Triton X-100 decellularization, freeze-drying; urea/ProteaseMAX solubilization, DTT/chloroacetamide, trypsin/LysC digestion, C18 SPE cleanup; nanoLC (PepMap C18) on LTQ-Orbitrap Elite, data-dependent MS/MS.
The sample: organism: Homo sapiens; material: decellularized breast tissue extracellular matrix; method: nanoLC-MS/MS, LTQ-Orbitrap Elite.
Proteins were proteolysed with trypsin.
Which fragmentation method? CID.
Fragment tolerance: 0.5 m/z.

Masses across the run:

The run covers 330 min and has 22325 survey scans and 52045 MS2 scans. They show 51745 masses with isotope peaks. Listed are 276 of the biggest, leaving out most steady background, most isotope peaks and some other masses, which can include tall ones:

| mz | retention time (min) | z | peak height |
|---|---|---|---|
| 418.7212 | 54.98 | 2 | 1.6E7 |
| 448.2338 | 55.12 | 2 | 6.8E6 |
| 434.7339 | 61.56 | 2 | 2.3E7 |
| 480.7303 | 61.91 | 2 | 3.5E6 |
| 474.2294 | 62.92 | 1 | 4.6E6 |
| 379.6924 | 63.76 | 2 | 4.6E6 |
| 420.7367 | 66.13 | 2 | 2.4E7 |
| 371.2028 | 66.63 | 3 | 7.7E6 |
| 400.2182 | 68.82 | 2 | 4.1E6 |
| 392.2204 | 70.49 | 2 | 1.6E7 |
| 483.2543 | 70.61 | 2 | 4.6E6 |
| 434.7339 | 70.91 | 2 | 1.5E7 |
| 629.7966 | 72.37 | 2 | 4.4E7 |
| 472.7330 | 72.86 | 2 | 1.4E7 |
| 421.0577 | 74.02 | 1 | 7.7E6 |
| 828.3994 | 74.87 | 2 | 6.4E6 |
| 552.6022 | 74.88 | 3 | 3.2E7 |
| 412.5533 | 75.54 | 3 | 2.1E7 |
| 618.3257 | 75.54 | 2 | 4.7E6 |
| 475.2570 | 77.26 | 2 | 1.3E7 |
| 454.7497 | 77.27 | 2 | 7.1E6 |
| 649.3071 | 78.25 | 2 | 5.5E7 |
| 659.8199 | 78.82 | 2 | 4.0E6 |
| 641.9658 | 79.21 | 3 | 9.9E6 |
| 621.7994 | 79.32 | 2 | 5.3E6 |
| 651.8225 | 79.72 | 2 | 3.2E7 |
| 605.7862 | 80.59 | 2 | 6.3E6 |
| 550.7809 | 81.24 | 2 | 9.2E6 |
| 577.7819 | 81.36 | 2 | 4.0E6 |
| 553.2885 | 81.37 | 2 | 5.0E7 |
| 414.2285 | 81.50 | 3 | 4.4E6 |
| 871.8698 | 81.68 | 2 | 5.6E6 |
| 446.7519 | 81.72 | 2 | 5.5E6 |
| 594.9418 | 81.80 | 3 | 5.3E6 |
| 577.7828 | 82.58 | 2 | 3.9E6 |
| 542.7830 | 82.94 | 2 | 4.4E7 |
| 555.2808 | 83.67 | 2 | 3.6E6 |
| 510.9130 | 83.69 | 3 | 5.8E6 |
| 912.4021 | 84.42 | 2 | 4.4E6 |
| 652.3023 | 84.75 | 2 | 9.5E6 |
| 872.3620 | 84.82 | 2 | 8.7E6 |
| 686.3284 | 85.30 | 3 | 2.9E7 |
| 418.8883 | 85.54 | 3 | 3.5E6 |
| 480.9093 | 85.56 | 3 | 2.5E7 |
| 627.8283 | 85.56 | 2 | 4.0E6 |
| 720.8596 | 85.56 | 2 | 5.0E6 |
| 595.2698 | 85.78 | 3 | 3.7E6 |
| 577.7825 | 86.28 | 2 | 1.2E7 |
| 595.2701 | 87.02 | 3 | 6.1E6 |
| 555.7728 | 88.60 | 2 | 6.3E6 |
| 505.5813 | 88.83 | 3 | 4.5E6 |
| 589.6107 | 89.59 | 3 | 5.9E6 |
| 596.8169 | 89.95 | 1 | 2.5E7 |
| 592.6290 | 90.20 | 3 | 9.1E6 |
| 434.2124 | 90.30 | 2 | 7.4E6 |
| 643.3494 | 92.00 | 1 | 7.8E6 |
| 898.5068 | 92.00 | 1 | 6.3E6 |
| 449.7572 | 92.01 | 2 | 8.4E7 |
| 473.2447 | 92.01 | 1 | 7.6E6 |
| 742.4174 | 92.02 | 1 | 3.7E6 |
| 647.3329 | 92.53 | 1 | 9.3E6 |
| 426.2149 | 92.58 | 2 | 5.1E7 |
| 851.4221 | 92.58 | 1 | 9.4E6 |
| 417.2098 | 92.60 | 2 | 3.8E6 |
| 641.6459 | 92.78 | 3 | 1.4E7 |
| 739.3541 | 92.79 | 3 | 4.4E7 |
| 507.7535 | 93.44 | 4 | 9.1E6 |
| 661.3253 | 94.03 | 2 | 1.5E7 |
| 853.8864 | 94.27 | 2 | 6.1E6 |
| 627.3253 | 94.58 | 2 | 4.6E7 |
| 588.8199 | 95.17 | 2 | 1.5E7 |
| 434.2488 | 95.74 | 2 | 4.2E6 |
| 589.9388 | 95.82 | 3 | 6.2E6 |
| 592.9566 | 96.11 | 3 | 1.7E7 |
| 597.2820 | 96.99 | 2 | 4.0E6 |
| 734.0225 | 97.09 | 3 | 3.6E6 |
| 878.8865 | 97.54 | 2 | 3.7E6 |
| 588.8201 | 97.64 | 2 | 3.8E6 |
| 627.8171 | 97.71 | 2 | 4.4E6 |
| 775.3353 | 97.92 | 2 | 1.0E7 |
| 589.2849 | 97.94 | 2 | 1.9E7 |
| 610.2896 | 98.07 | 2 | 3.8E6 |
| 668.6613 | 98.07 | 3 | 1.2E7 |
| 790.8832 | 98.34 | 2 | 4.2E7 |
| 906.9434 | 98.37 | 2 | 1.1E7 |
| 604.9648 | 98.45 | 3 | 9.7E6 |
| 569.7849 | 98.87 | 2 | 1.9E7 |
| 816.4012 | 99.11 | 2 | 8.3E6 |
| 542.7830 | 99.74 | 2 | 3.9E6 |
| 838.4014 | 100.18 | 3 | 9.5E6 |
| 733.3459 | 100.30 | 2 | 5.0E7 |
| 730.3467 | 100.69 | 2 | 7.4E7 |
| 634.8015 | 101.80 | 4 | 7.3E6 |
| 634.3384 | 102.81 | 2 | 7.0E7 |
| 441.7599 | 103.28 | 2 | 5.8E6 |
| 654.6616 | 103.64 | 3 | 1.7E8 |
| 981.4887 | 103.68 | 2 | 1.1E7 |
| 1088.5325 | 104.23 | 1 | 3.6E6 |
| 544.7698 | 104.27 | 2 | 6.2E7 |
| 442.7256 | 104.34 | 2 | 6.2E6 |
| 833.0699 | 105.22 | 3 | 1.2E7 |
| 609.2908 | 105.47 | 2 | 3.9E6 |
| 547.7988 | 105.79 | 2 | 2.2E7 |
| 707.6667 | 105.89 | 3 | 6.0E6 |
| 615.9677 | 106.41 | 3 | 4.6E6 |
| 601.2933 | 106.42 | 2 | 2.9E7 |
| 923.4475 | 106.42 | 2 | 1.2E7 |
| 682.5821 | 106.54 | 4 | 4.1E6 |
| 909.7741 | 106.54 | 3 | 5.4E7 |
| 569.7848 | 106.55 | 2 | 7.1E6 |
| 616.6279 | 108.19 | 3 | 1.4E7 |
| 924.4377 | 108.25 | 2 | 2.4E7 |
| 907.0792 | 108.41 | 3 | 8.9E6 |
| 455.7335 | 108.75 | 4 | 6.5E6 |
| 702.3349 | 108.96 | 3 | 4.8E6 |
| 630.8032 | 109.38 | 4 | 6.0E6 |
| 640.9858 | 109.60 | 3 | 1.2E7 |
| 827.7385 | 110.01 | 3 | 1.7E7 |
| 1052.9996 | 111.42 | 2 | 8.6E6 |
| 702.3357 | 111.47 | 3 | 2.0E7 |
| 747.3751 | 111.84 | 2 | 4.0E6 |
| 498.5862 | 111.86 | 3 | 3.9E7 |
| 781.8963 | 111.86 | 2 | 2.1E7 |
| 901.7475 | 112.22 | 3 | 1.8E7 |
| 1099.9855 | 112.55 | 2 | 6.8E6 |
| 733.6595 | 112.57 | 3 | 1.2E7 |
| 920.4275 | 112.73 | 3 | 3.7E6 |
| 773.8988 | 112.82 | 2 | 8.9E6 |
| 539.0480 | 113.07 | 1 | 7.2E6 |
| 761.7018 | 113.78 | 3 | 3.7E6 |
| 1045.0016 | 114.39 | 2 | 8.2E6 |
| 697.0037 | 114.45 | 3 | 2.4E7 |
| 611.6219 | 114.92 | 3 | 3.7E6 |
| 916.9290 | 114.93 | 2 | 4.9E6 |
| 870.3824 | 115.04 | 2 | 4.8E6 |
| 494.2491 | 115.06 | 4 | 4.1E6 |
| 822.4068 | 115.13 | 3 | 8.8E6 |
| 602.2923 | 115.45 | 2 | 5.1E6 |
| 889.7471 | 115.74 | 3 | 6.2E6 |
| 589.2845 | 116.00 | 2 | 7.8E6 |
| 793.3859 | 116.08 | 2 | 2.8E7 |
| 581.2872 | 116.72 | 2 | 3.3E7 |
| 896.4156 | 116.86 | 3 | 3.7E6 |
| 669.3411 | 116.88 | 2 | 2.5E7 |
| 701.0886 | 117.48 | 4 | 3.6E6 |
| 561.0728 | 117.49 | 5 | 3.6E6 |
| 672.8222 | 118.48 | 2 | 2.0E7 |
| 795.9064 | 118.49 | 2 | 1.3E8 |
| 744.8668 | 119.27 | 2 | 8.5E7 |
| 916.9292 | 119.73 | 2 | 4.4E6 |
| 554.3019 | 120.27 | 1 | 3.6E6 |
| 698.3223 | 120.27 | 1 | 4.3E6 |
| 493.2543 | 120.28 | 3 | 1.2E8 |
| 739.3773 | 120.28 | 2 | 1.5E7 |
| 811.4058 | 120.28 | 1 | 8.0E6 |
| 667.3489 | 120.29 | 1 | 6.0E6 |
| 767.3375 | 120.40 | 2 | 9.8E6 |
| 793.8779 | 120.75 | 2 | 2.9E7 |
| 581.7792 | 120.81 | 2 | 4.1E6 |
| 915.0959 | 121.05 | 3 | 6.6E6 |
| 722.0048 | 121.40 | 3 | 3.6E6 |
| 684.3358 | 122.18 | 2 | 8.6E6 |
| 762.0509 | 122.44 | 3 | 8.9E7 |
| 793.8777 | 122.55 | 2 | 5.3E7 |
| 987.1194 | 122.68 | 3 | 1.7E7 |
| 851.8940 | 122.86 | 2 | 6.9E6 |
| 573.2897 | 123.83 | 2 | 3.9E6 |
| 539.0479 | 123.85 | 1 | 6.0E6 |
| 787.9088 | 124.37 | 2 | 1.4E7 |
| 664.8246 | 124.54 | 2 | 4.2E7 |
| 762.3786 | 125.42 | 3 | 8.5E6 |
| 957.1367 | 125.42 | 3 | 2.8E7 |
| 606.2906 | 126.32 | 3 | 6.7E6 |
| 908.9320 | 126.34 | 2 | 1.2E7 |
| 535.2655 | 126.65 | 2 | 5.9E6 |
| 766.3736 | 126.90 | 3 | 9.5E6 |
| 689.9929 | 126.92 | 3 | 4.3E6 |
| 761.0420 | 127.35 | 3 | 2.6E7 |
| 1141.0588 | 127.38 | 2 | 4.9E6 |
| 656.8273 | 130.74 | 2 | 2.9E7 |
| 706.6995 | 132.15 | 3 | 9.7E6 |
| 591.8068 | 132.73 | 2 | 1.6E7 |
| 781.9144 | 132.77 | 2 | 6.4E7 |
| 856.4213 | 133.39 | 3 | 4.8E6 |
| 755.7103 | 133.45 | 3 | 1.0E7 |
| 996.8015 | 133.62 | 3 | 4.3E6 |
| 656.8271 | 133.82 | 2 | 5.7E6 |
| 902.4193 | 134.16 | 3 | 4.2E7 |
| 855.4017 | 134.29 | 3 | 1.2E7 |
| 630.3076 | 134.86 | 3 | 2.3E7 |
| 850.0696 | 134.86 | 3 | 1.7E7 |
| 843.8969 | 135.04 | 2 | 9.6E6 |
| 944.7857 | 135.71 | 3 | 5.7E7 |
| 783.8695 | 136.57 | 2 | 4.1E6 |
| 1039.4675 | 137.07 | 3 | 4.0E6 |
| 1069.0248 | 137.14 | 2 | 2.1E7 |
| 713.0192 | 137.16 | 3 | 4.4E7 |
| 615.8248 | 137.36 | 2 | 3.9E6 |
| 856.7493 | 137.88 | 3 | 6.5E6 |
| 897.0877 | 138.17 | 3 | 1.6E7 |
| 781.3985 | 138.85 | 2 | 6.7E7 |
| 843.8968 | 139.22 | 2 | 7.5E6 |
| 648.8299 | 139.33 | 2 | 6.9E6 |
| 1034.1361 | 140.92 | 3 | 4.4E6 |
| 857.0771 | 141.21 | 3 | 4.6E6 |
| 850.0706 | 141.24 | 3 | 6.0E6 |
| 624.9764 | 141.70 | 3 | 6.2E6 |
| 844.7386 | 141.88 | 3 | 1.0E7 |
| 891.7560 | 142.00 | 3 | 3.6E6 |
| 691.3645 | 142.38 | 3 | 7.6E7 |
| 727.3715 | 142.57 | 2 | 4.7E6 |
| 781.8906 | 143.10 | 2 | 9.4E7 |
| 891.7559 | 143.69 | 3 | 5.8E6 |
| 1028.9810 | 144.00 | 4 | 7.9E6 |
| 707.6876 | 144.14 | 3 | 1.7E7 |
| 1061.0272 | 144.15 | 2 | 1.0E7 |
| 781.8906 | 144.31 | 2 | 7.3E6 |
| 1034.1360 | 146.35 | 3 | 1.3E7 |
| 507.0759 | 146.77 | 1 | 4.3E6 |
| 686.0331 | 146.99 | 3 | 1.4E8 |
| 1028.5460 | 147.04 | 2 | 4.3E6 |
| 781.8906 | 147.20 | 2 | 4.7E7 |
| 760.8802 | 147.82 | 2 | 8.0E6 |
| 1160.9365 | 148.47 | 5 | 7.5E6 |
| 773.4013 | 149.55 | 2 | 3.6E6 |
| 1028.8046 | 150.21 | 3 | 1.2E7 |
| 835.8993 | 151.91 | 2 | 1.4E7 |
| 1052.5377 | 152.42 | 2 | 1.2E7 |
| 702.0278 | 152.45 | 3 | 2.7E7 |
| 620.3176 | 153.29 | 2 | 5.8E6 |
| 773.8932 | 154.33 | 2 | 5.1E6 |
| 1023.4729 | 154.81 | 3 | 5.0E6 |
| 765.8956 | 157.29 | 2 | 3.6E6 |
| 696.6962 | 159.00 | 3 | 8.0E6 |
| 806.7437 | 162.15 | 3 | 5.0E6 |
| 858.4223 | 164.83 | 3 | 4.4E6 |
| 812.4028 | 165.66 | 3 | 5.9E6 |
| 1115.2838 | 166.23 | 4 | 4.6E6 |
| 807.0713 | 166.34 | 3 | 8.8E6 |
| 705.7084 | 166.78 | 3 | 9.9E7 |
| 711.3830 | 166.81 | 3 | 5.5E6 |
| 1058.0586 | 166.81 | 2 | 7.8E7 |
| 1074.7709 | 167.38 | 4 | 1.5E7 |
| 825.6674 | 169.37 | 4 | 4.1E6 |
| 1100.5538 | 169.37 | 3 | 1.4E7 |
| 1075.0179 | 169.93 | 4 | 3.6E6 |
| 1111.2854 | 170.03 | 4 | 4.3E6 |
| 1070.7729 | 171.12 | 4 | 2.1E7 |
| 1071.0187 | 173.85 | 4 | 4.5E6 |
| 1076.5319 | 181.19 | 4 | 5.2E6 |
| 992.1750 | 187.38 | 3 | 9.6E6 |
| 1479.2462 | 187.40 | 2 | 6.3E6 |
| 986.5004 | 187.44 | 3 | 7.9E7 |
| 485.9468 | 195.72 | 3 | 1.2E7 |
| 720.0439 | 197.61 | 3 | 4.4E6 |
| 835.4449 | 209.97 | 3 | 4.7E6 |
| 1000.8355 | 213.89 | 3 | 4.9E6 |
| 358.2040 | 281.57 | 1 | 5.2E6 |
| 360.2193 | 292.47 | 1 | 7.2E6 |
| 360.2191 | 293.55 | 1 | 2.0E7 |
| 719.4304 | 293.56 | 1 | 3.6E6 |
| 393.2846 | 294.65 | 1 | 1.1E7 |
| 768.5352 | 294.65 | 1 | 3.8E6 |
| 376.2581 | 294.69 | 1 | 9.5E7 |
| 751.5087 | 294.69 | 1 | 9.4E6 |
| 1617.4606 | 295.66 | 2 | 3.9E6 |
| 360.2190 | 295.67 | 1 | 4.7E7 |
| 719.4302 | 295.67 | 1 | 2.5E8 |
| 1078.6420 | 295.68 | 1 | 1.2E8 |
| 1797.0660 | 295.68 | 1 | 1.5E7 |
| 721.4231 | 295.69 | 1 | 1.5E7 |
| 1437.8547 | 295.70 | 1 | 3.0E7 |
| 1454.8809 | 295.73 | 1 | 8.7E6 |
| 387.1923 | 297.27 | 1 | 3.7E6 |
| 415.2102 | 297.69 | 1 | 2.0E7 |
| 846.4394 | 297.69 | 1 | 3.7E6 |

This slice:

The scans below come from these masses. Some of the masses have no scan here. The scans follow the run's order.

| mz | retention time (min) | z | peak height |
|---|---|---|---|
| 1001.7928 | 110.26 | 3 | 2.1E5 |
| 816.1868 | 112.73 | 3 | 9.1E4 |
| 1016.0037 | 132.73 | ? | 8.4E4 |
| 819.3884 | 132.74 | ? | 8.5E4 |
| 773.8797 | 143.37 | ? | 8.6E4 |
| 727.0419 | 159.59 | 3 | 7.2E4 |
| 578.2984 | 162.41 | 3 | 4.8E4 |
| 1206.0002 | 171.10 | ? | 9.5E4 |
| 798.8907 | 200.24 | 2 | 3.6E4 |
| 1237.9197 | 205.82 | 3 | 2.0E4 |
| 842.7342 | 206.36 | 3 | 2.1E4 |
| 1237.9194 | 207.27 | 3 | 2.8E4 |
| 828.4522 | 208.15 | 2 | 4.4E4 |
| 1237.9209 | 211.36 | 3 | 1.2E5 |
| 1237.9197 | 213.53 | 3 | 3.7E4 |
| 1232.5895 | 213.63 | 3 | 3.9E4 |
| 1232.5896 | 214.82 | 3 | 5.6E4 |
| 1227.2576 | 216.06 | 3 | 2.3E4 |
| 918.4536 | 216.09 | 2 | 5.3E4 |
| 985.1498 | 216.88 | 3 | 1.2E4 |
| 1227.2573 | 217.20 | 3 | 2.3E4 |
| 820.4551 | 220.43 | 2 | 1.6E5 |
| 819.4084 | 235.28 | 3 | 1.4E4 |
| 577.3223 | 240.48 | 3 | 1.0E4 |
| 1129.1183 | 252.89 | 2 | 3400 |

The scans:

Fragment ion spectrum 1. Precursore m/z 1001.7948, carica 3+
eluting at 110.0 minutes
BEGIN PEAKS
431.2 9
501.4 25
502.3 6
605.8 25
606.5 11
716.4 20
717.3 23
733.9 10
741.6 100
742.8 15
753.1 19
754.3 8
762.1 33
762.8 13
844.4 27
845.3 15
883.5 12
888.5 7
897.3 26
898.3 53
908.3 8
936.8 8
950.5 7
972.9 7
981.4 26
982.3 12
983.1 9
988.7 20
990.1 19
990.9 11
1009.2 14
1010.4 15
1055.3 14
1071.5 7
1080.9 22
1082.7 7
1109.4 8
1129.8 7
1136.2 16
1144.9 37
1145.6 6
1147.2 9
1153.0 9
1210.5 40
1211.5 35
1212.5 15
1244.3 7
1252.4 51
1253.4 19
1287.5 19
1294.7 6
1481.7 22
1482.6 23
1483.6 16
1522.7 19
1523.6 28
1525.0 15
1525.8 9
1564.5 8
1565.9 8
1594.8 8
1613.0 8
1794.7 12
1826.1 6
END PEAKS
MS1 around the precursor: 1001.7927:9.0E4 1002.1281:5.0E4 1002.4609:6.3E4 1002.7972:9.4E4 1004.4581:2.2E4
Labelled peaks:
431.2  y4
605.8  y13^2+
716.4  y7
717.3  b16-H2O^2+
741.6  y16^2+
762.1  b17^2+
844.4  y9
845.3  y9 isotope
888.5  b20-H2O^2+
897.3  b20^2+
981.4  a11
1071.5  b24-H2O^2+
1080.9  b24^2+
1144.9  b26^2+
1210.5  y13
1211.5  y13 isotope
1252.4  y28^2+
1287.5  b29^2+
1294.7  y14-NH3
1481.7  y16
1482.6  y16 isotope
1522.7  b17
Interpretation: GDRGDP[Oxidation]GPAGLP[Oxidation]GSQGAP[Oxidation]GTP[Oxidation]GPVGAP[Oxidation]GDAGQR
Confidence: 0.35
Other candidates: something else, probability 0.65

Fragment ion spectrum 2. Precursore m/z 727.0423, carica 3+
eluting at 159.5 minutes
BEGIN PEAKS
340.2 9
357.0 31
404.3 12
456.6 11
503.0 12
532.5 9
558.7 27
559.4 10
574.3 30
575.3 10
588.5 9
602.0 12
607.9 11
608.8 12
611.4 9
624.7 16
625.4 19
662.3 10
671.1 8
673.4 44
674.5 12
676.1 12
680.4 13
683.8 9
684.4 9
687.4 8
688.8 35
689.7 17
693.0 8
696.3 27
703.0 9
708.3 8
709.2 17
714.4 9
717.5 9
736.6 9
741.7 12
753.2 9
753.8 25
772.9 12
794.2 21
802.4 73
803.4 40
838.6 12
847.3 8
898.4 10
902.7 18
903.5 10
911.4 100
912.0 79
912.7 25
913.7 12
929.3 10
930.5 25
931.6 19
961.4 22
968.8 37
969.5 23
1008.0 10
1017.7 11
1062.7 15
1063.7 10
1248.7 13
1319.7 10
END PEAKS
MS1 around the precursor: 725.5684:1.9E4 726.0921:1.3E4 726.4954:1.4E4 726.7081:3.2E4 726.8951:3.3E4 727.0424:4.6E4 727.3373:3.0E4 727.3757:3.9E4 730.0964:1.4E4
Labelled peaks:
357.0  b4
404.3  y4
558.7  y10^2+
574.3  y6
575.3  y6 isotope
624.7  b12^2+
673.4  y7
674.5  y7 isotope
688.8  b13^2+
696.3  b7
802.4  y8
803.4  y8 isotope
838.6  b16^2+
911.4  y17^2+
930.5  y9
968.8  y18^2+
1248.7  b12
Interpretation: AGLDPNKPPATWQEVAVDAAK selected as M+1
Confidence: 0.99

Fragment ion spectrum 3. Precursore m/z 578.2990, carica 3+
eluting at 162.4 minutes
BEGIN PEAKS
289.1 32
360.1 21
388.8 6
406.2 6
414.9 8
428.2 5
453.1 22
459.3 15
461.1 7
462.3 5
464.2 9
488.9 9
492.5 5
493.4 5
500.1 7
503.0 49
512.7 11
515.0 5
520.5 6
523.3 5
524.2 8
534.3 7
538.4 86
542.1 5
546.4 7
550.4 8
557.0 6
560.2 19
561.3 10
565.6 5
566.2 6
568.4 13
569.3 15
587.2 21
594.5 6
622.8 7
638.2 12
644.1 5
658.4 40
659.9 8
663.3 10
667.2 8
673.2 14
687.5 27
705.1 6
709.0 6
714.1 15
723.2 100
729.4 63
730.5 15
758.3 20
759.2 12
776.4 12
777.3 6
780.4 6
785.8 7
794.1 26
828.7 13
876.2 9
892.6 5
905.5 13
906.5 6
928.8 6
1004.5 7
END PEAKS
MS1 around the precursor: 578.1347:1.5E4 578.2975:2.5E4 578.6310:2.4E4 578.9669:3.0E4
Labelled peaks:
289.1  y3
360.1  y4
414.9  y9^2+
453.1  b8^2+
459.3  y5
503.0  b9^2+
515.0  y11^2+
538.4  b10^2+
550.4  y12^2+
569.3  y6-H2O
587.2  y6
638.2  b12^2+
658.4  y7
687.5  b13^2+
723.2  b14^2+
729.4  y8
730.5  y8 isotope
758.3  b7-H2O or b15^2+
776.4  b7
777.3  b7 isotope
794.1  b16^2+ or y16-H2O^2+
905.5  b8
906.5  b8 isotope
1004.5  b9
Interpretation: KQDDFAAEVAAQVAAAK
Confidence: 0.99

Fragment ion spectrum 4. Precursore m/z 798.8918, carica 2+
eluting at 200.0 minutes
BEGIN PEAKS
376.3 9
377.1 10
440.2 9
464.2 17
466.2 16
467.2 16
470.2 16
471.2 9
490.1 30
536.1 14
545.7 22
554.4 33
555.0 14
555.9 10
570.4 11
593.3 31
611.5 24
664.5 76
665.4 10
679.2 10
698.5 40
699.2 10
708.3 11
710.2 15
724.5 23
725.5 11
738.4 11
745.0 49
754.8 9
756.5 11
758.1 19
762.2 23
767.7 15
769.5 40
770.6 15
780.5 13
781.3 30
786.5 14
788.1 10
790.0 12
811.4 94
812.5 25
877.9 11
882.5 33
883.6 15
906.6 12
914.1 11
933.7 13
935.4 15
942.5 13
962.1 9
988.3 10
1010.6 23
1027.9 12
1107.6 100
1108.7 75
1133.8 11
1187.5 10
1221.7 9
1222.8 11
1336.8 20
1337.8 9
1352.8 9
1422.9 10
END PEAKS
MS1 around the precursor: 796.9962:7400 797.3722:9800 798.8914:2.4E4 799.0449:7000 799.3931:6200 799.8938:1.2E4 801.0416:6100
Labelled peaks:
376.3  b3
464.2  y4
490.1  b4
554.4  y10^2+
570.4  b5-NH3
593.3  y5
611.5  y11^2+
664.5  y6
665.4  y6 isotope
786.5  b7
790.0  precursor-H2O^2+
811.4  y7
812.5  y7 isotope
882.5  y8
883.6  y8 isotope
1010.6  y9
1107.6  y10
1108.7  y10 isotope
1221.7  y11
Interpretation: FLDNPQAFAEAFAR
Confidence: 0.99

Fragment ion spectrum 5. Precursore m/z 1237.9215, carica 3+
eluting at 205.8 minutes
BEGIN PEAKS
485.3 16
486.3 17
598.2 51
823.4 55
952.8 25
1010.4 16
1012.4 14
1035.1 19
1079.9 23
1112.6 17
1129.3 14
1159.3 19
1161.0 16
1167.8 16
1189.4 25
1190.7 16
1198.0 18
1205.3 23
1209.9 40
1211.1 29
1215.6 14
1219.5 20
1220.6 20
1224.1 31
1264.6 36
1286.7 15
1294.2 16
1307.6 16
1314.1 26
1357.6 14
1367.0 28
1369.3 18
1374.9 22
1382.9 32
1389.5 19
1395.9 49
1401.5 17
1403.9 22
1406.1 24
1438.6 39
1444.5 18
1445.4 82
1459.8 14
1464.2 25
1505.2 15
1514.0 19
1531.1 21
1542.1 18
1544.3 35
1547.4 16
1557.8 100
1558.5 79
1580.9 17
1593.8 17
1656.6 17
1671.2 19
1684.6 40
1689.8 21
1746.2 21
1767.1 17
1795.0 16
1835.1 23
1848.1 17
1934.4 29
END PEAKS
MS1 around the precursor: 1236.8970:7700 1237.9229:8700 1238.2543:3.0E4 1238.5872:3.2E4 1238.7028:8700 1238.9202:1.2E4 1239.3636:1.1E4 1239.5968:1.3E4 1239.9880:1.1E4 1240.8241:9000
Labelled peaks:
598.2  y5 or b7
823.4  y7
1079.9  y20^2+
1189.4  b14
1198.0  b27^2+
1286.7  b15
1395.9  y27^2+
1438.6  b17-H2O
1445.4  b31^2+
1557.8  y31^2+ or b33^2+
1684.6  y34^2+
1689.8  y15-H2O
1795.0  y16
Interpretation: TGDAGPVGPP[Oxidation]GP[Oxidation]PGPP[Oxidation]GPP[Oxidation]GPPSAGFDFSFLPQPPQEK
Confidence: 0.15
Other candidates: TGDAGPVGPP[Oxidation]GPP[Oxidation]GPP[Oxidation]GPPGP[Oxidation]PSAGFDFSFLPQPPQEK, probability 0.15; something else, probability 0.70
Positional isomers that this scan does not fully resolve.

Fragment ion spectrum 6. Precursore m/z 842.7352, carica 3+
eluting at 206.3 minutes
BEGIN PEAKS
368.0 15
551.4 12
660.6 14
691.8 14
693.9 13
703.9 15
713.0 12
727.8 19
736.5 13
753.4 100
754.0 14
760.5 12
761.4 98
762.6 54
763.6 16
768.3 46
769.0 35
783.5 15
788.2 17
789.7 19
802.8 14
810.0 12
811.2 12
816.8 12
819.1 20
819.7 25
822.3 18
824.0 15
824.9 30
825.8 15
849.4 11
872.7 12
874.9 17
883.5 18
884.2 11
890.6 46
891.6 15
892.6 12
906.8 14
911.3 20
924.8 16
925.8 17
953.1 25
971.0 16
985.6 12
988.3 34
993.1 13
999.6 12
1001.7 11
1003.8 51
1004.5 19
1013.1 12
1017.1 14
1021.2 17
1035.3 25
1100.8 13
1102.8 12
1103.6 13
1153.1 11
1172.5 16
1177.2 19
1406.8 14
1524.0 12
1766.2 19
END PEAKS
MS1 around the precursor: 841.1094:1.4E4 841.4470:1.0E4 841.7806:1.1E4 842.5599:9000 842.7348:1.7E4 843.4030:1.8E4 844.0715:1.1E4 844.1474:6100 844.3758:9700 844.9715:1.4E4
Labelled peaks:
753.4  b15-H2O^2+
761.4  y7
789.7  y15-H2O^2+
819.1  b16^2+
883.5  b17^2+
890.6  y8
891.6  y8 isotope
906.8  y17^2+
985.6  y9-H2O or b10-NH3
1003.8  y9
1017.1  b20^2+
1035.3  y19^2+
1102.8  y10
1103.6  b11
1406.8  b14-H2O or y13-NH3
1524.0  b15
Interpretation: VDATAEQTDATSFSVLEPVADGFR
Confidence: 0.90

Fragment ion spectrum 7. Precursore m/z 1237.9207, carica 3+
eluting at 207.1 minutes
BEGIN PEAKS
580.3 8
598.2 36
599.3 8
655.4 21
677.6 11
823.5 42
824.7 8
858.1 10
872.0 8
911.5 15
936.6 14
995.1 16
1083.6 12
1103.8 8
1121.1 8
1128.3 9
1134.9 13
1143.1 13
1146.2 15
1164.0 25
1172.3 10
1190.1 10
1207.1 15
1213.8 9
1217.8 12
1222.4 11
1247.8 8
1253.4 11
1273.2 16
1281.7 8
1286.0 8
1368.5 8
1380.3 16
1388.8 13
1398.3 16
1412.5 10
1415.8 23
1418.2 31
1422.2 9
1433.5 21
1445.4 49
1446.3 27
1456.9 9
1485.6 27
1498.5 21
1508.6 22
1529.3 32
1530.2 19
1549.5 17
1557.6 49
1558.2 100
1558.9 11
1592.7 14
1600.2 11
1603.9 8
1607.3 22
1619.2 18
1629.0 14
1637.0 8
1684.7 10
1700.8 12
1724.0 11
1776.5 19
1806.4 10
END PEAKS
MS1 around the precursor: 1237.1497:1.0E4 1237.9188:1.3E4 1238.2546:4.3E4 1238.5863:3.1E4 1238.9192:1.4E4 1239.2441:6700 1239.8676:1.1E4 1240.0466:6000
Labelled peaks:
598.2  y5 or b7
655.4  b8
823.5  y7
824.7  y7 isotope
936.6  y8
995.1  y18^2+
1083.6  y9
1213.8  y23^2+
1281.7  y25-H2O^2+
1388.8  b30^2+
1445.4  b31^2+
1456.9  b17
1529.3  y30^2+
1557.6  y31^2+ or b33^2+
1607.3  y32^2+
1637.0  y14
1684.7  y34^2+
1724.0  b20
Interpretation: TGDAGPVGPP[Oxidation]GPP[Oxidation]GPP[Oxidation]GPP[Oxidation]GPPSAGFDFSFLPQPPQEK
Confidence: 0.30
Other candidates: something else, probability 0.70

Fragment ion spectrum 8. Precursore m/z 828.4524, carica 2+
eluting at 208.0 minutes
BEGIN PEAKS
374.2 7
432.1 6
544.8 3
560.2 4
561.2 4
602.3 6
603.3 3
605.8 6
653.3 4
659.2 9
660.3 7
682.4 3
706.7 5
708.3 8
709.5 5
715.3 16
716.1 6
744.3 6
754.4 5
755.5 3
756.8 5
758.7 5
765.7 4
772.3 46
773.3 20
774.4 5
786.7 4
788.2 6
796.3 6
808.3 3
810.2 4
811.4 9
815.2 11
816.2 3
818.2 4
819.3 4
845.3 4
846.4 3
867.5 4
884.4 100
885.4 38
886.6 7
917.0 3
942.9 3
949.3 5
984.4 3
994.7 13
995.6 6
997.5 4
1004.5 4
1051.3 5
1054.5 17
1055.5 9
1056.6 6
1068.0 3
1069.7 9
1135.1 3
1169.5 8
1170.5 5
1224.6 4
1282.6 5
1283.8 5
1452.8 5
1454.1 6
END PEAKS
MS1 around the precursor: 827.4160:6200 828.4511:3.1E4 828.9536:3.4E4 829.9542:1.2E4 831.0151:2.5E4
Labelled peaks:
374.2  b3
432.1  y4
560.2  y5
602.3  b5
659.2  b6
715.3  y13^2+
754.4  b7-H2O
755.5  b7-H2O isotope
772.3  b7
773.3  b7 isotope
867.5  y8-NH3
884.4  y8
885.4  y8 isotope
997.5  y9
1054.5  y10
1055.5  y10 isotope
1169.5  y11
1170.5  y11 isotope
1224.6  b11
1282.6  y12
1283.8  y12 isotope
1452.8  b13
Interpretation: ILM[Oxidation]LDGLPNLQDLGK
Confidence: 0.99

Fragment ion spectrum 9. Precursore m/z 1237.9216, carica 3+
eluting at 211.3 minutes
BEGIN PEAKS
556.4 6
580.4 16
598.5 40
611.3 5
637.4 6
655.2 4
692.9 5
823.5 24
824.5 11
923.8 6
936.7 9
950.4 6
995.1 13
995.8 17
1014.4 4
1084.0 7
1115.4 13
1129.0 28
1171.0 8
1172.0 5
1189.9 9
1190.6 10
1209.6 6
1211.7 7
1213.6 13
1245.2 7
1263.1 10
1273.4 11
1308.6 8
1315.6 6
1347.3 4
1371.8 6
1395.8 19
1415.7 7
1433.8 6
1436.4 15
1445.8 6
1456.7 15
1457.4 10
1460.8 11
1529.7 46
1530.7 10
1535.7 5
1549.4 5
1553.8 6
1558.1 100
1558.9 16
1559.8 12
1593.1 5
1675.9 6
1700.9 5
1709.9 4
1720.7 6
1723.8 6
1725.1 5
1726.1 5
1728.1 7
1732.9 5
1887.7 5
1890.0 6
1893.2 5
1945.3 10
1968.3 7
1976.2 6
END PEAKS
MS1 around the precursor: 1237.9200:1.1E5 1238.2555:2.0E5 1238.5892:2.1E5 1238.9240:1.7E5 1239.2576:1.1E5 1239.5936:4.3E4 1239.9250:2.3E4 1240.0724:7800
Labelled peaks:
580.4  b7-H2O or y5-H2O
598.5  y5
637.4  b8-H2O
823.5  y7
824.5  y7 isotope
936.7  y8
995.1  y18^2+
1129.0  y21^2+
1213.6  y23^2+
1315.6  b29^2+
1347.3  y26^2+
1371.8  a16
1395.8  y27^2+
1436.4  b31-H2O^2+
1456.7  b17
1529.7  y30^2+
1553.8  b18
1558.1  y31^2+ or b33^2+
1709.9  b36-H2O^2+
1723.8  b20
Interpretation: TGDAGPVGPP[Oxidation]GPP[Oxidation]GPP[Oxidation]GPP[Oxidation]GPPSAGFDFSFLPQPPQEK
Confidence: 0.35
Other candidates: something else, probability 0.65

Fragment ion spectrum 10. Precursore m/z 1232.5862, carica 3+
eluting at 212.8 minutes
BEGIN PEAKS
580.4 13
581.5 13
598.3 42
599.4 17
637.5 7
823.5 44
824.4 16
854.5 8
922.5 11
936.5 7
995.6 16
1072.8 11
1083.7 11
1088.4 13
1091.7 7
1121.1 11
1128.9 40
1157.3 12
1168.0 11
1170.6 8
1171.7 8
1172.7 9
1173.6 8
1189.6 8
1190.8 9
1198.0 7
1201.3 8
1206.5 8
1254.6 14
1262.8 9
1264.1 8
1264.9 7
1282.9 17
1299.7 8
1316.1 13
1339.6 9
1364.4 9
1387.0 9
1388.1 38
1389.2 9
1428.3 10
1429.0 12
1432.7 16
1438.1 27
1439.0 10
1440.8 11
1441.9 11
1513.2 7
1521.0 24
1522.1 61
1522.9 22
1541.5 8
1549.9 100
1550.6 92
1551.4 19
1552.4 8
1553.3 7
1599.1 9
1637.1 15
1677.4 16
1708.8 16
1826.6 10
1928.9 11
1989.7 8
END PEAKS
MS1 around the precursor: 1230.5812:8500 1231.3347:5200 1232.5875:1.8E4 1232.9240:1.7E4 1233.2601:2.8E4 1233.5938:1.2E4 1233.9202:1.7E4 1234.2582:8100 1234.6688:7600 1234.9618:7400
Labelled peaks:
580.4  y5-H2O or b7-H2O
598.3  y5 or b7
823.5  y7
824.4  y7 isotope
922.5  b11
936.5  y8
1083.7  y9
1128.9  y21^2+
1157.3  y22^2+
1170.6  y10
1189.6  b14
1254.6  y24^2+ or b28-H2O^2+
1264.1  b28^2+
1282.9  y25^2+
1299.7  y11-H2O
1339.6  y26^2+
1388.1  y27^2+
1428.3  b31-H2O^2+
1432.7  y12
1440.8  b17
1441.9  b17 isotope
1521.0  y30^2+
1549.9  y31^2+ or b33^2+
Interpretation: TGDAGPVGPP[Oxidation]GPP[Oxidation]GPPGPP[Oxidation]GPPSAGFDFSFLPQPPQEK
Confidence: 0.30
Other candidates: something else, probability 0.70

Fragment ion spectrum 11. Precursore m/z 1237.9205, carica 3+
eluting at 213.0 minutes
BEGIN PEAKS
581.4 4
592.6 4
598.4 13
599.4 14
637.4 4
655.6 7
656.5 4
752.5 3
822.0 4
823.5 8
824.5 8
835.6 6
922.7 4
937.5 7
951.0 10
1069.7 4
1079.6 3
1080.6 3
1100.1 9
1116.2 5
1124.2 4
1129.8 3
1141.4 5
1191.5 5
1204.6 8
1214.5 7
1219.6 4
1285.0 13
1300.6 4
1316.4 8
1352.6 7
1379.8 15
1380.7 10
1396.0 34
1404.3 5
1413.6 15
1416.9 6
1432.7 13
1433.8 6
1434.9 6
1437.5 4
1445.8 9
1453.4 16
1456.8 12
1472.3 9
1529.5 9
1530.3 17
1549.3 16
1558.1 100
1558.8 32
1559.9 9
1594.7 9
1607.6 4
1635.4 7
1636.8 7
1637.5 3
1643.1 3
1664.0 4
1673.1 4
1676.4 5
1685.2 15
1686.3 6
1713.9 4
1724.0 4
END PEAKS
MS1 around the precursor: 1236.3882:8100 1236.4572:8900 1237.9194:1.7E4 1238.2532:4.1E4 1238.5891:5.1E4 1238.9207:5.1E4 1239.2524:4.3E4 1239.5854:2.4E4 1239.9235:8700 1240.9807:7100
Labelled peaks: none
Interpretation: no confident match

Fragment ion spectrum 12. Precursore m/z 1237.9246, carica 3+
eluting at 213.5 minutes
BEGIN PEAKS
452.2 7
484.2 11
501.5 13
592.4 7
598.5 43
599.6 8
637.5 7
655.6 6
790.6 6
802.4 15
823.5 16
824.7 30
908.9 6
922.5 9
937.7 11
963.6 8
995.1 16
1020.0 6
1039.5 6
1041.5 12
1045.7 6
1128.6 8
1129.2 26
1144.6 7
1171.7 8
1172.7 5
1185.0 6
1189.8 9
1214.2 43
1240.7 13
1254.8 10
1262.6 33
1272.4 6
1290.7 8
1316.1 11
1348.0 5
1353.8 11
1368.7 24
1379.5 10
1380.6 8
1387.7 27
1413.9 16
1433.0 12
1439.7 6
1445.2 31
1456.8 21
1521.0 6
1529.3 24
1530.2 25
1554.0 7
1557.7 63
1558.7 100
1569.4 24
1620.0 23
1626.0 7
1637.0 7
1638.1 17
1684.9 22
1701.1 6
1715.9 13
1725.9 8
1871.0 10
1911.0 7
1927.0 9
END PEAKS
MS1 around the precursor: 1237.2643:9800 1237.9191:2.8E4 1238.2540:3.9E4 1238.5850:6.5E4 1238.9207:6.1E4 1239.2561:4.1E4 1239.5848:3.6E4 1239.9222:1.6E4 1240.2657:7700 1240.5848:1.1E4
Labelled peaks:
501.5  y4
598.5  y5 or b7
637.5  b8-H2O
655.6  b8
790.6  y13^2+
823.5  y7
995.1  y18^2+
1128.6  y21^2+
1171.7  b14-H2O
1172.7  b14-H2O isotope
1189.8  b14
1262.6  y24^2+
1290.7  y25^2+
1387.7  y27^2+
1433.0  y12
1445.2  b31^2+
1456.8  b17
1529.3  y30^2+
1554.0  b18
1557.7  b33^2+ or y31^2+
1620.0  y14-NH3
1637.0  y14
Interpretation: TGDAGPVGP[Oxidation]P[Oxidation]GPPGPP[Oxidation]GPP[Oxidation]GPPSAGFDFSFLPQPPQEK
Confidence: 0.20
Other candidates: TGDAGPVGPP[Oxidation]GPP[Oxidation]GP[Oxidation]PGPP[Oxidation]GPPSAGFDFSFLPQPPQEK, probability 0.15; something else, probability 0.65
Positional isomers that this scan does not fully resolve.

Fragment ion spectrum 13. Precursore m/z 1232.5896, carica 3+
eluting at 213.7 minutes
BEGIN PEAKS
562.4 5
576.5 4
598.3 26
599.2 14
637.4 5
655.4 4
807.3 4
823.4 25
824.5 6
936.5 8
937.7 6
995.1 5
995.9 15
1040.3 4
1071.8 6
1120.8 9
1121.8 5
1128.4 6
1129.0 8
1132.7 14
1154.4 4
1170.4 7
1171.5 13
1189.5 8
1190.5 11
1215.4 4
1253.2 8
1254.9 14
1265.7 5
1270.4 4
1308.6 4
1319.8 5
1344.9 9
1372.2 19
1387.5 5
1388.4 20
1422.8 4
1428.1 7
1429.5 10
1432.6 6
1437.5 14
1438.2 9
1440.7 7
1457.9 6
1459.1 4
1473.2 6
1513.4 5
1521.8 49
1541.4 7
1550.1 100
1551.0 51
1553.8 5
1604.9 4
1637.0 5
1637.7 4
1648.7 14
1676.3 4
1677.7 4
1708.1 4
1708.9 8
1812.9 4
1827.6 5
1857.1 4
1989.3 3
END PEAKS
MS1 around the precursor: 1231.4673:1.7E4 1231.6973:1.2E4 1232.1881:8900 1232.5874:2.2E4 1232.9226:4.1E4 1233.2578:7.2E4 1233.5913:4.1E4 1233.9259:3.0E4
Labelled peaks:
598.3  y5 or b7
655.4  b8
823.4  y7
824.5  y7 isotope
936.5  y8
937.7  y8 isotope
1129.0  y21^2+
1132.7  b26^2+
1171.5  b14-H2O
1189.5  b14
1190.5  b27^2+
1432.6  y12
1437.5  b31^2+
1440.7  b17
1473.2  y29^2+
1550.1  y31^2+ or b33^2+
1553.8  b18
1637.7  b35-H2O^2+
1676.3  y34^2+
Interpretation: TGDAGPVGPP[Oxidation]GPP[Oxidation]GPPGP[Oxidation]PGPPSAGFDFSFLPQPPQEK
Confidence: 0.25
Other candidates: TGDAGPVGPP[Oxidation]GPPGPP[Oxidation]GP[Oxidation]PGPPSAGFDFSFLPQPPQEK, probability 0.05; something else, probability 0.70
Positional isomers that this scan does not fully resolve.

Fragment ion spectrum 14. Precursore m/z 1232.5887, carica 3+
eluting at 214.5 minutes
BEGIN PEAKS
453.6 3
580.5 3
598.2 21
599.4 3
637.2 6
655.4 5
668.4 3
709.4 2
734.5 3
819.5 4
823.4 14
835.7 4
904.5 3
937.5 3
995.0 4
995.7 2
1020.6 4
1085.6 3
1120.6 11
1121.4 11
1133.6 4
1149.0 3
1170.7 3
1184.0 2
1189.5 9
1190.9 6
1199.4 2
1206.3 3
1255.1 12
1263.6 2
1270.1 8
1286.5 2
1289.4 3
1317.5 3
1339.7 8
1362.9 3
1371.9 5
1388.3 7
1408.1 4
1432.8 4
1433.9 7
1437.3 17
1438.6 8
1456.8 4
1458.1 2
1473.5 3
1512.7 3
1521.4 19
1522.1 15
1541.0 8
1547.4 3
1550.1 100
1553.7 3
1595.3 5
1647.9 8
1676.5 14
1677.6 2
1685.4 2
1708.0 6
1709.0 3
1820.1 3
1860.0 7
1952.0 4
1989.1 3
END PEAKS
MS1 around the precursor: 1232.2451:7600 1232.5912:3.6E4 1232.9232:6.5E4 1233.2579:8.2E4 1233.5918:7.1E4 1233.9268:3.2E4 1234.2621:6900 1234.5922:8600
Labelled peaks:
598.2  y5 or b7
655.4  b8
709.4  y6-NH3
823.4  y7
904.5  b11-H2O
1120.6  y21^2+
1149.0  y22^2+
1170.7  y10
1189.5  b14
1255.1  b28-H2O^2+ or b28-NH3^2+
1263.6  b28^2+
1286.5  b15
1317.5  y11
1432.8  y12
1437.3  b31^2+
1438.6  b17-H2O
1456.8  b17
1521.4  y30^2+
1550.1  y31^2+ or b33^2+
1553.7  b18
1647.9  y33^2+
1676.5  y34^2+
Interpretation: TGDAGPVGPP[Oxidation]GPP[Oxidation]GPP[Oxidation]GPPGPPSAGFDFSFLPQPPQEK
Confidence: 0.35
Other candidates: something else, probability 0.65

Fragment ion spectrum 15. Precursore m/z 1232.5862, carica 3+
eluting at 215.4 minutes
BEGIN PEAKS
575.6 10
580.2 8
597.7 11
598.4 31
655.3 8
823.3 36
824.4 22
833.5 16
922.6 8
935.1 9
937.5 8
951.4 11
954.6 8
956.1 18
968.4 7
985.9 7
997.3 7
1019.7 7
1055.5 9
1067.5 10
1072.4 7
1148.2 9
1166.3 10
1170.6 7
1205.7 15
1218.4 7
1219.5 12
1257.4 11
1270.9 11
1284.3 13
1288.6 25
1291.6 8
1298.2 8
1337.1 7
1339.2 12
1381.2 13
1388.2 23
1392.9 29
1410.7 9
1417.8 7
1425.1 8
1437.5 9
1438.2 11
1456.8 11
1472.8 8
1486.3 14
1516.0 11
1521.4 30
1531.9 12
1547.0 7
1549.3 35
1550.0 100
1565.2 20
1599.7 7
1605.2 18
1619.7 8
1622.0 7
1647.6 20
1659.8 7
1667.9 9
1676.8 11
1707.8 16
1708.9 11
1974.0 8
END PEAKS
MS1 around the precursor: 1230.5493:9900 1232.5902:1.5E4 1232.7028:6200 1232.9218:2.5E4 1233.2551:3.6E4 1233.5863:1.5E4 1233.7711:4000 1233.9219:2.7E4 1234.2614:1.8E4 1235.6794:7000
Labelled peaks:
598.4  y5
655.3  b8
823.3  y7
824.4  y7 isotope
922.6  b11
951.4  b22^2+
1019.7  b12
1148.2  y22-H2O^2+
1170.6  y10
1205.7  y23^2+
1298.2  b29-H2O^2+
1339.2  y26^2+
1437.5  b31^2+
1521.4  y30^2+
1549.3  y31^2+ or b33^2+
1599.7  y32^2+
1619.7  y14-NH3
1707.8  y15 or b20
Interpretation: TGDAGPVGP[Oxidation]PGPP[Oxidation]GPPGPP[Oxidation]GPPSAGFDFSFLPQPPQEK
Confidence: 0.15
Other candidates: TGDAGPVGPP[Oxidation]GPPGPPGP[Oxidation]P[Oxidation]GPPSAGFDFSFLPQPPQEK, probability 0.10; something else, probability 0.75
Positional isomers that this scan does not fully resolve.

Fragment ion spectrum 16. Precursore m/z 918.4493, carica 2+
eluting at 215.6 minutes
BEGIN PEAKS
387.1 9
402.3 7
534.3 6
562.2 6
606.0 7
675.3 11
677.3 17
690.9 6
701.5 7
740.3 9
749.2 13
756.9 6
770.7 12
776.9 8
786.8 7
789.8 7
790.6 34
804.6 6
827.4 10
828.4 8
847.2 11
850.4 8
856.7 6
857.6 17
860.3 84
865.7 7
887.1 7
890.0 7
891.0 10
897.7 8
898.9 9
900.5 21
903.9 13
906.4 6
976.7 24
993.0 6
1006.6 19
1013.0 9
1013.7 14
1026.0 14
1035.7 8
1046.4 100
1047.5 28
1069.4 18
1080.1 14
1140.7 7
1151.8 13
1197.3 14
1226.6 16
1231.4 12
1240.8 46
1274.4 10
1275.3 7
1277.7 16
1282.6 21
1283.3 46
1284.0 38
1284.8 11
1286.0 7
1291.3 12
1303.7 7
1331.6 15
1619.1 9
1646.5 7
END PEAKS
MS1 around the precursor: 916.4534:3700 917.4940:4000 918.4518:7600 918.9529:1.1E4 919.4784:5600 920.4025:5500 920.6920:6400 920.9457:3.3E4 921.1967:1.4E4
Labelled peaks:
534.3  a5
562.2  b5
677.3  b6
790.6  b7
804.6  y14^2+
860.3  y8
976.7  b8
1046.4  y9
1047.5  y9 isotope
1331.6  y12
Interpretation: DIYLGDIWPTSDEIAK
Confidence: 0.90

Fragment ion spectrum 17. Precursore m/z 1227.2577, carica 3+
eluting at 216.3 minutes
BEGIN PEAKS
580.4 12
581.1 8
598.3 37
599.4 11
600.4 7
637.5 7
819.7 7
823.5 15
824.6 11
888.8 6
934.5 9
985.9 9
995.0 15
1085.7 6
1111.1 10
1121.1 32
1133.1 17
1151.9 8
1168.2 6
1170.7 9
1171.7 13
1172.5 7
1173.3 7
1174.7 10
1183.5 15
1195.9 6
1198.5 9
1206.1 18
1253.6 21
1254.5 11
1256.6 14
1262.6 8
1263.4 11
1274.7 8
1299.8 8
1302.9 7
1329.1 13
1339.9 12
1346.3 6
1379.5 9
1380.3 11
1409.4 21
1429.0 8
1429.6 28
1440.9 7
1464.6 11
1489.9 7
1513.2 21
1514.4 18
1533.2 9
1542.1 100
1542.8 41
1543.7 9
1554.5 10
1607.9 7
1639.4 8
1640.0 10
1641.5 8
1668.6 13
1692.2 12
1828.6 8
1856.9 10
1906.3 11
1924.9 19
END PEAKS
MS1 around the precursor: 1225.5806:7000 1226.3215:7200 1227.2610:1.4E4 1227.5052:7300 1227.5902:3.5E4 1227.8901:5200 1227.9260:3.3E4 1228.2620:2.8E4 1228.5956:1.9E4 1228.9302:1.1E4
Labelled peaks:
580.4  b7-H2O or y5-H2O
598.3  y5 or b7
637.5  b8-H2O
823.5  y7
934.5  b22-H2O^2+
995.0  y18^2+
1170.7  y10
1206.1  y23^2+
1429.6  b31^2+
1440.9  b17
1464.6  y29^2+
1513.2  y30^2+
1542.1  y31^2+ or b33^2+
1640.0  y33^2+
1668.6  y34^2+
Interpretation: TGDAGPVGPP[Oxidation]GPPGPP[Oxidation]GPPGPPSAGFDFSFLPQPPQEK
Confidence: 0.10
Other candidates: TGDAGPVGPP[Oxidation]GPP[Oxidation]GPPGPPGPPSAGFDFSFLPQPPQEK, probability 0.10; TGDAGPVGPPGPP[Oxidation]GPP[Oxidation]GPPGPPSAGFDFSFLPQPPQEK, probability 0.05; TGDAGPVGPP[Oxidation]GPPGPPGPP[Oxidation]GPPSAGFDFSFLPQPPQEK, probability 0.05; something else, probability 0.70
Positional isomers that this scan does not fully resolve.

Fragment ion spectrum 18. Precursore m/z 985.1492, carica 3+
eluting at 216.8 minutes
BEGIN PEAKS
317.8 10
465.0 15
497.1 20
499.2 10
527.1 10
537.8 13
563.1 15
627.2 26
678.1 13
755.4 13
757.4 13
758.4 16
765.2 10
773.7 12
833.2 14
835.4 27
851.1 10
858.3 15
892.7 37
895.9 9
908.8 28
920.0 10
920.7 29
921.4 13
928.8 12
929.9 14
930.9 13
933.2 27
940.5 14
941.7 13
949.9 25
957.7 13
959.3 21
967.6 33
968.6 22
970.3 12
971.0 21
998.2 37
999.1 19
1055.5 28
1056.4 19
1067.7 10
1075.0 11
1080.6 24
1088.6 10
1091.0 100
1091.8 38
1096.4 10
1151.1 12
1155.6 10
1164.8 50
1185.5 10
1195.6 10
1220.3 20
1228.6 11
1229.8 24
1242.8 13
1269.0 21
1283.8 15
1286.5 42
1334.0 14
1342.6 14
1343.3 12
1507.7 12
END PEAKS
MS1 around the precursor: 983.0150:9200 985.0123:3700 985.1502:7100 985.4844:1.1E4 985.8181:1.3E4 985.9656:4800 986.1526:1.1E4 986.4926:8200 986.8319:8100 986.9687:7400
Labelled peaks:
755.4  b7-H2O
757.4  y6
835.4  y14^2+
858.3  y7
892.7  y15^2+
933.2  y24^3+ or b17^2+
940.5  b9-H2O
949.9  y16^2+
998.2  b18^2+
1055.5  b10 or y18^2+
1088.6  y9
1091.0  y19^2+
1164.8  y20^2+
1228.6  y21^2+
1286.5  y22^2+
1342.6  y23^2+
Interpretation: GVILDQFANPDNPLAHYETTGPELWR
Confidence: 0.90

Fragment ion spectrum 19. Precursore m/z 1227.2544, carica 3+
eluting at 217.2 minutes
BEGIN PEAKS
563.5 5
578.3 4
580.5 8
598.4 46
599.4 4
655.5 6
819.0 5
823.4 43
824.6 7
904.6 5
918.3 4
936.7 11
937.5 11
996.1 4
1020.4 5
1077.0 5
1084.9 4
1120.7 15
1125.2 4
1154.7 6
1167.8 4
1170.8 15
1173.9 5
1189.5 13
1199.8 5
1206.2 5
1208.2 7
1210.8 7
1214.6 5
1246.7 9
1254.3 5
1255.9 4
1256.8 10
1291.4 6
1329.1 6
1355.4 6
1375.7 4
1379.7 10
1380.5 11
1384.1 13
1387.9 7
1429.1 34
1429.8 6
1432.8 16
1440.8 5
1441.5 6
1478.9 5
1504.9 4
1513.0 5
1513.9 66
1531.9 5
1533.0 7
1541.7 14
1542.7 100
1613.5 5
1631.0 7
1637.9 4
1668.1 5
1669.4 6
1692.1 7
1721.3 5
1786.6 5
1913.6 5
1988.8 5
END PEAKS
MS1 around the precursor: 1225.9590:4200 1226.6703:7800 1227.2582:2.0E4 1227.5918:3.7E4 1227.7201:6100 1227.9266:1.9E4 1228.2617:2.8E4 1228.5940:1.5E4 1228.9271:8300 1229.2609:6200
Labelled peaks:
580.5  y5-H2O or b7-H2O
598.4  y5 or b7
655.5  b8
819.0  y14^2+
823.4  y7
824.6  y7 isotope
904.6  b11-H2O
936.7  y8
1120.7  y21^2+
1170.8  y10
1189.5  b14
1255.9  b28^2+
1379.7  y27^2+
1429.1  b31^2+
1432.8  y12
1440.8  b17
1541.7  b33^2+ or y31^2+
1692.1  b20
Interpretation: TGDAGPVGPP[Oxidation]GPP[Oxidation]GPPGPPGPPSAGFDFSFLPQPPQEK
Confidence: 0.20
Other candidates: TGDAGPVGPP[Oxidation]GPPGPP[Oxidation]GPPGPPSAGFDFSFLPQPPQEK, probability 0.10; something else, probability 0.70
Positional isomers that this scan does not fully resolve.

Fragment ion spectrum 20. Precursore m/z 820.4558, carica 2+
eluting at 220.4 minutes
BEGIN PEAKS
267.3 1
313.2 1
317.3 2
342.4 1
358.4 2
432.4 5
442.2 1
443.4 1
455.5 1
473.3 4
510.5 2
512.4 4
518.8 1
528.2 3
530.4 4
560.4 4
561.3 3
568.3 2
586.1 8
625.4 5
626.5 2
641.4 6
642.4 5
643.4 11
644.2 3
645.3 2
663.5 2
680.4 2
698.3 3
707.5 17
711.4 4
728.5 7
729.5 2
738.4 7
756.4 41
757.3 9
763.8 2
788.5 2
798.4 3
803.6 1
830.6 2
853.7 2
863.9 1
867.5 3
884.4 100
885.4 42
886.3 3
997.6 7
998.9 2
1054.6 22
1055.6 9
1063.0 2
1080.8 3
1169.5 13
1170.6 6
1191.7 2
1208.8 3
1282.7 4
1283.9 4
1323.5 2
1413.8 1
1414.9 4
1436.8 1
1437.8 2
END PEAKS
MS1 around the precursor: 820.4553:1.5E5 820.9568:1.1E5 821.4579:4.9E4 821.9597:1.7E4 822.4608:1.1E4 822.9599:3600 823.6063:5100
Against scan 8, this peptide measures about 15.99 Da lighter. Shared peaks include scan 8's y4, y5, y8, y9, y10, y11 and y12. Moved by the same mass: scan 8's b5 to 586.1, b6 to 643.4, b7 to 756.4, b11 to 1208.8, b13 to 1436.8.
Labelled peaks:
432.4  y4
560.4  y5
586.1  b5
625.4  b6-H2O
626.5  b6-H2O isotope
643.4  b6
644.2  b6 isotope
707.5  y13^2+
728.5  a7
738.4  b7-H2O
756.4  b7
757.3  b7 isotope
867.5  y8-NH3
884.4  y8
885.4  y8 isotope
997.6  y9
1054.6  y10
1055.6  y10 isotope
1080.8  b10
1169.5  y11
1170.6  y11 isotope
1208.8  b11
1282.7  y12
1283.9  y12 isotope
1436.8  b13
Interpretation: ILMLDGLPNLQDLGK
Confidence: 0.99

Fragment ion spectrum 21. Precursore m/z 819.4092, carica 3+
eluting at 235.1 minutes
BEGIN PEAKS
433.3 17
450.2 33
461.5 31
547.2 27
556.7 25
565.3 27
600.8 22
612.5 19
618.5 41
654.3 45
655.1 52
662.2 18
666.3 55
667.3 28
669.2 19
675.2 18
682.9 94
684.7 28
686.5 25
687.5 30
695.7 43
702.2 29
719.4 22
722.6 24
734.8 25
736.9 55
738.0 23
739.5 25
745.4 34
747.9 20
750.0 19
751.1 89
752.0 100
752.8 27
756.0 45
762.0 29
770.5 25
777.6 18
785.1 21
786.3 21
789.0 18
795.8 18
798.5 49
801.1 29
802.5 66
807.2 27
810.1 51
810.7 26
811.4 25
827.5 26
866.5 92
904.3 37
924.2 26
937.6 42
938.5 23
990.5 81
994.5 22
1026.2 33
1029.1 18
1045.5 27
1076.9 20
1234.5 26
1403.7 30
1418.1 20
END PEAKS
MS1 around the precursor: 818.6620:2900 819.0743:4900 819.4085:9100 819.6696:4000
Labelled peaks:
433.3  y4-NH3
450.2  y4
547.2  y5-H2O
565.3  y5
666.3  y6
667.3  y6 isotope
719.4  y7-H2O
745.4  b7
751.1  b14-H2O^2+
756.0  y14^2+
795.8  b15^2+
798.5  b8-H2O
866.5  y8
937.6  y9
938.5  y9 isotope
994.5  b19-H2O^2+
1076.9  b20^2+
1234.5  y12
Interpretation: FALQTLAAEEFPTVAEATDFGAR selected as M+1
Confidence: 0.90

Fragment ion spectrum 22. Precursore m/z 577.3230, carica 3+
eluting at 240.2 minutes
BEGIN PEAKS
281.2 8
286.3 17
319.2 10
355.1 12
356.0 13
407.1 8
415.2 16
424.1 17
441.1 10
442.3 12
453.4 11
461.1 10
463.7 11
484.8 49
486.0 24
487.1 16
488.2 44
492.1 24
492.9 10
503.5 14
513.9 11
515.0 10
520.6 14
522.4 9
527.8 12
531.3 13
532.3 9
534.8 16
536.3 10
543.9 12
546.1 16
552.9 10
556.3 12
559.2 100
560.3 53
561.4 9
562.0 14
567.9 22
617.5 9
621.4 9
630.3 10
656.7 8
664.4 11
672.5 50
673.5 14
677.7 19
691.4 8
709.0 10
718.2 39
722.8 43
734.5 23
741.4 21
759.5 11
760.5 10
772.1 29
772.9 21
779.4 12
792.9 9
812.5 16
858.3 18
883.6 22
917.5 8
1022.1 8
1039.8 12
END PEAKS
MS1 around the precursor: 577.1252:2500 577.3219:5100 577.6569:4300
Labelled peaks:
286.3  b3 or b5^2+
442.3  b9^2+
486.0  b10^2+ or y10-H2O^2+
488.2  y4
559.2  y5
621.4  b13^2+
672.5  y6
673.5  y6 isotope
722.8  y14^2+
734.5  b15^2+
741.4  b7
759.5  y7
772.1  y15^2+
812.5  b8
883.6  b9
917.5  y9
Interpretation: ADVVWGLAASSLAILDK selected as M+1
Confidence: 0.99

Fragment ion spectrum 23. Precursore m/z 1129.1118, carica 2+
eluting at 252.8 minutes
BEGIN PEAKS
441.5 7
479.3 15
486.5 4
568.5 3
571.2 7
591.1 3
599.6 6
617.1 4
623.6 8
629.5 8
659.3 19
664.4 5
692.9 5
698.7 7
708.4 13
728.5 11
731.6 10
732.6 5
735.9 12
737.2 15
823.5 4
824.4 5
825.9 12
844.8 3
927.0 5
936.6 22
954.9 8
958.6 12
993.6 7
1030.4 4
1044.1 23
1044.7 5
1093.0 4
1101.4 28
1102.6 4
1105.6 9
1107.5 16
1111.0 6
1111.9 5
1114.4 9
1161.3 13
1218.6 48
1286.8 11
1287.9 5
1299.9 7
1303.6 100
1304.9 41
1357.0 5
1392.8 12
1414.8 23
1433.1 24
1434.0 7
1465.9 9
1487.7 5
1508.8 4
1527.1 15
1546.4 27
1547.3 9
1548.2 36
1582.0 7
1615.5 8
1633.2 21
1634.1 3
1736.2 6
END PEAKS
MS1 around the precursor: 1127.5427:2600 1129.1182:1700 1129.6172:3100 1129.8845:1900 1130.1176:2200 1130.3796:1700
Labelled peaks:
441.5  b4
486.5  y4-H2O
599.6  y5-H2O
731.6  y6
732.6  y6 isotope
825.9  b8
844.8  y7
927.0  a9
936.6  b9-H2O
954.9  b9
958.6  y9
1105.6  y10
1286.8  y12-NH3
1287.9  y12-NH3 isotope
1299.9  b12
1303.6  y12
1357.0  b13
1433.1  y13
1434.0  y13 isotope
1527.1  b15
1633.2  y15
1634.1  y15 isotope
1736.2  b17-H2O
Interpretation: LVDIIASLEPTFGGINLEDIK
Confidence: 0.99

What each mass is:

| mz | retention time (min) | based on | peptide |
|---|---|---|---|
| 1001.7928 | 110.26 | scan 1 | GDRGDP[Oxidation]GPAGLP[Oxidation]GSQGAP[Oxidation]GTP[Oxidation]GPVGAP[Oxidation]GDAGQR (only a guess) |
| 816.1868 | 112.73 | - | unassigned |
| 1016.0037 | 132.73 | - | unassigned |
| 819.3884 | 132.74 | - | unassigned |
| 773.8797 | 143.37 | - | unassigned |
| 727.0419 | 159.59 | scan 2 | AGLDPNKPPATWQEVAVDAAK selected as M+1 |
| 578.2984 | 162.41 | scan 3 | KQDDFAAEVAAQVAAAK |
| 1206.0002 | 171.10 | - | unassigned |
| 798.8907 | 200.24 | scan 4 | FLDNPQAFAEAFAR |
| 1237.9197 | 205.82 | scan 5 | TGDAGPVGPP[Oxidation]GP[Oxidation]PGPP[Oxidation]GPP[Oxidation]GPPSAGFDFSFLPQPPQEK (only a guess) |
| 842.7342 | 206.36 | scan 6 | VDATAEQTDATSFSVLEPVADGFR |
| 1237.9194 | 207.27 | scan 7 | TGDAGPVGPP[Oxidation]GPP[Oxidation]GPP[Oxidation]GPP[Oxidation]GPPSAGFDFSFLPQPPQEK (only a guess) |
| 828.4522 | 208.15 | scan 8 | ILM[Oxidation]LDGLPNLQDLGK |
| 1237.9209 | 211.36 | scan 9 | TGDAGPVGPP[Oxidation]GPP[Oxidation]GPP[Oxidation]GPP[Oxidation]GPPSAGFDFSFLPQPPQEK (only a guess) |
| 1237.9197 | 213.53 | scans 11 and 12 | TGDAGPVGP[Oxidation]P[Oxidation]GPPGPP[Oxidation]GPP[Oxidation]GPPSAGFDFSFLPQPPQEK (only a guess) |
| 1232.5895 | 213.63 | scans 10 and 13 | TGDAGPVGPP[Oxidation]GPP[Oxidation]GPPGPP[Oxidation]GPPSAGFDFSFLPQPPQEK (only a guess) |
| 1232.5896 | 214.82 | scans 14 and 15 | TGDAGPVGPP[Oxidation]GPP[Oxidation]GPP[Oxidation]GPPGPPSAGFDFSFLPQPPQEK (only a guess) |
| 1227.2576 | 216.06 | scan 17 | TGDAGPVGPP[Oxidation]GPPGPP[Oxidation]GPPGPPSAGFDFSFLPQPPQEK (only a guess) |
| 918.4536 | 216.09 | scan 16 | DIYLGDIWPTSDEIAK |
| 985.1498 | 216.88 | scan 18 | GVILDQFANPDNPLAHYETTGPELWR |
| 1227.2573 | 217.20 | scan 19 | TGDAGPVGPP[Oxidation]GPP[Oxidation]GPPGPPGPPSAGFDFSFLPQPPQEK (only a guess) |
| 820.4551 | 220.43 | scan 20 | ILMLDGLPNLQDLGK |
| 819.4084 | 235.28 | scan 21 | FALQTLAAEEFPTVAEATDFGAR selected as M+1 |
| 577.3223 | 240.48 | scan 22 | ADVVWGLAASSLAILDK selected as M+1 |
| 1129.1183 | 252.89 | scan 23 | LVDIIASLEPTFGGINLEDIK |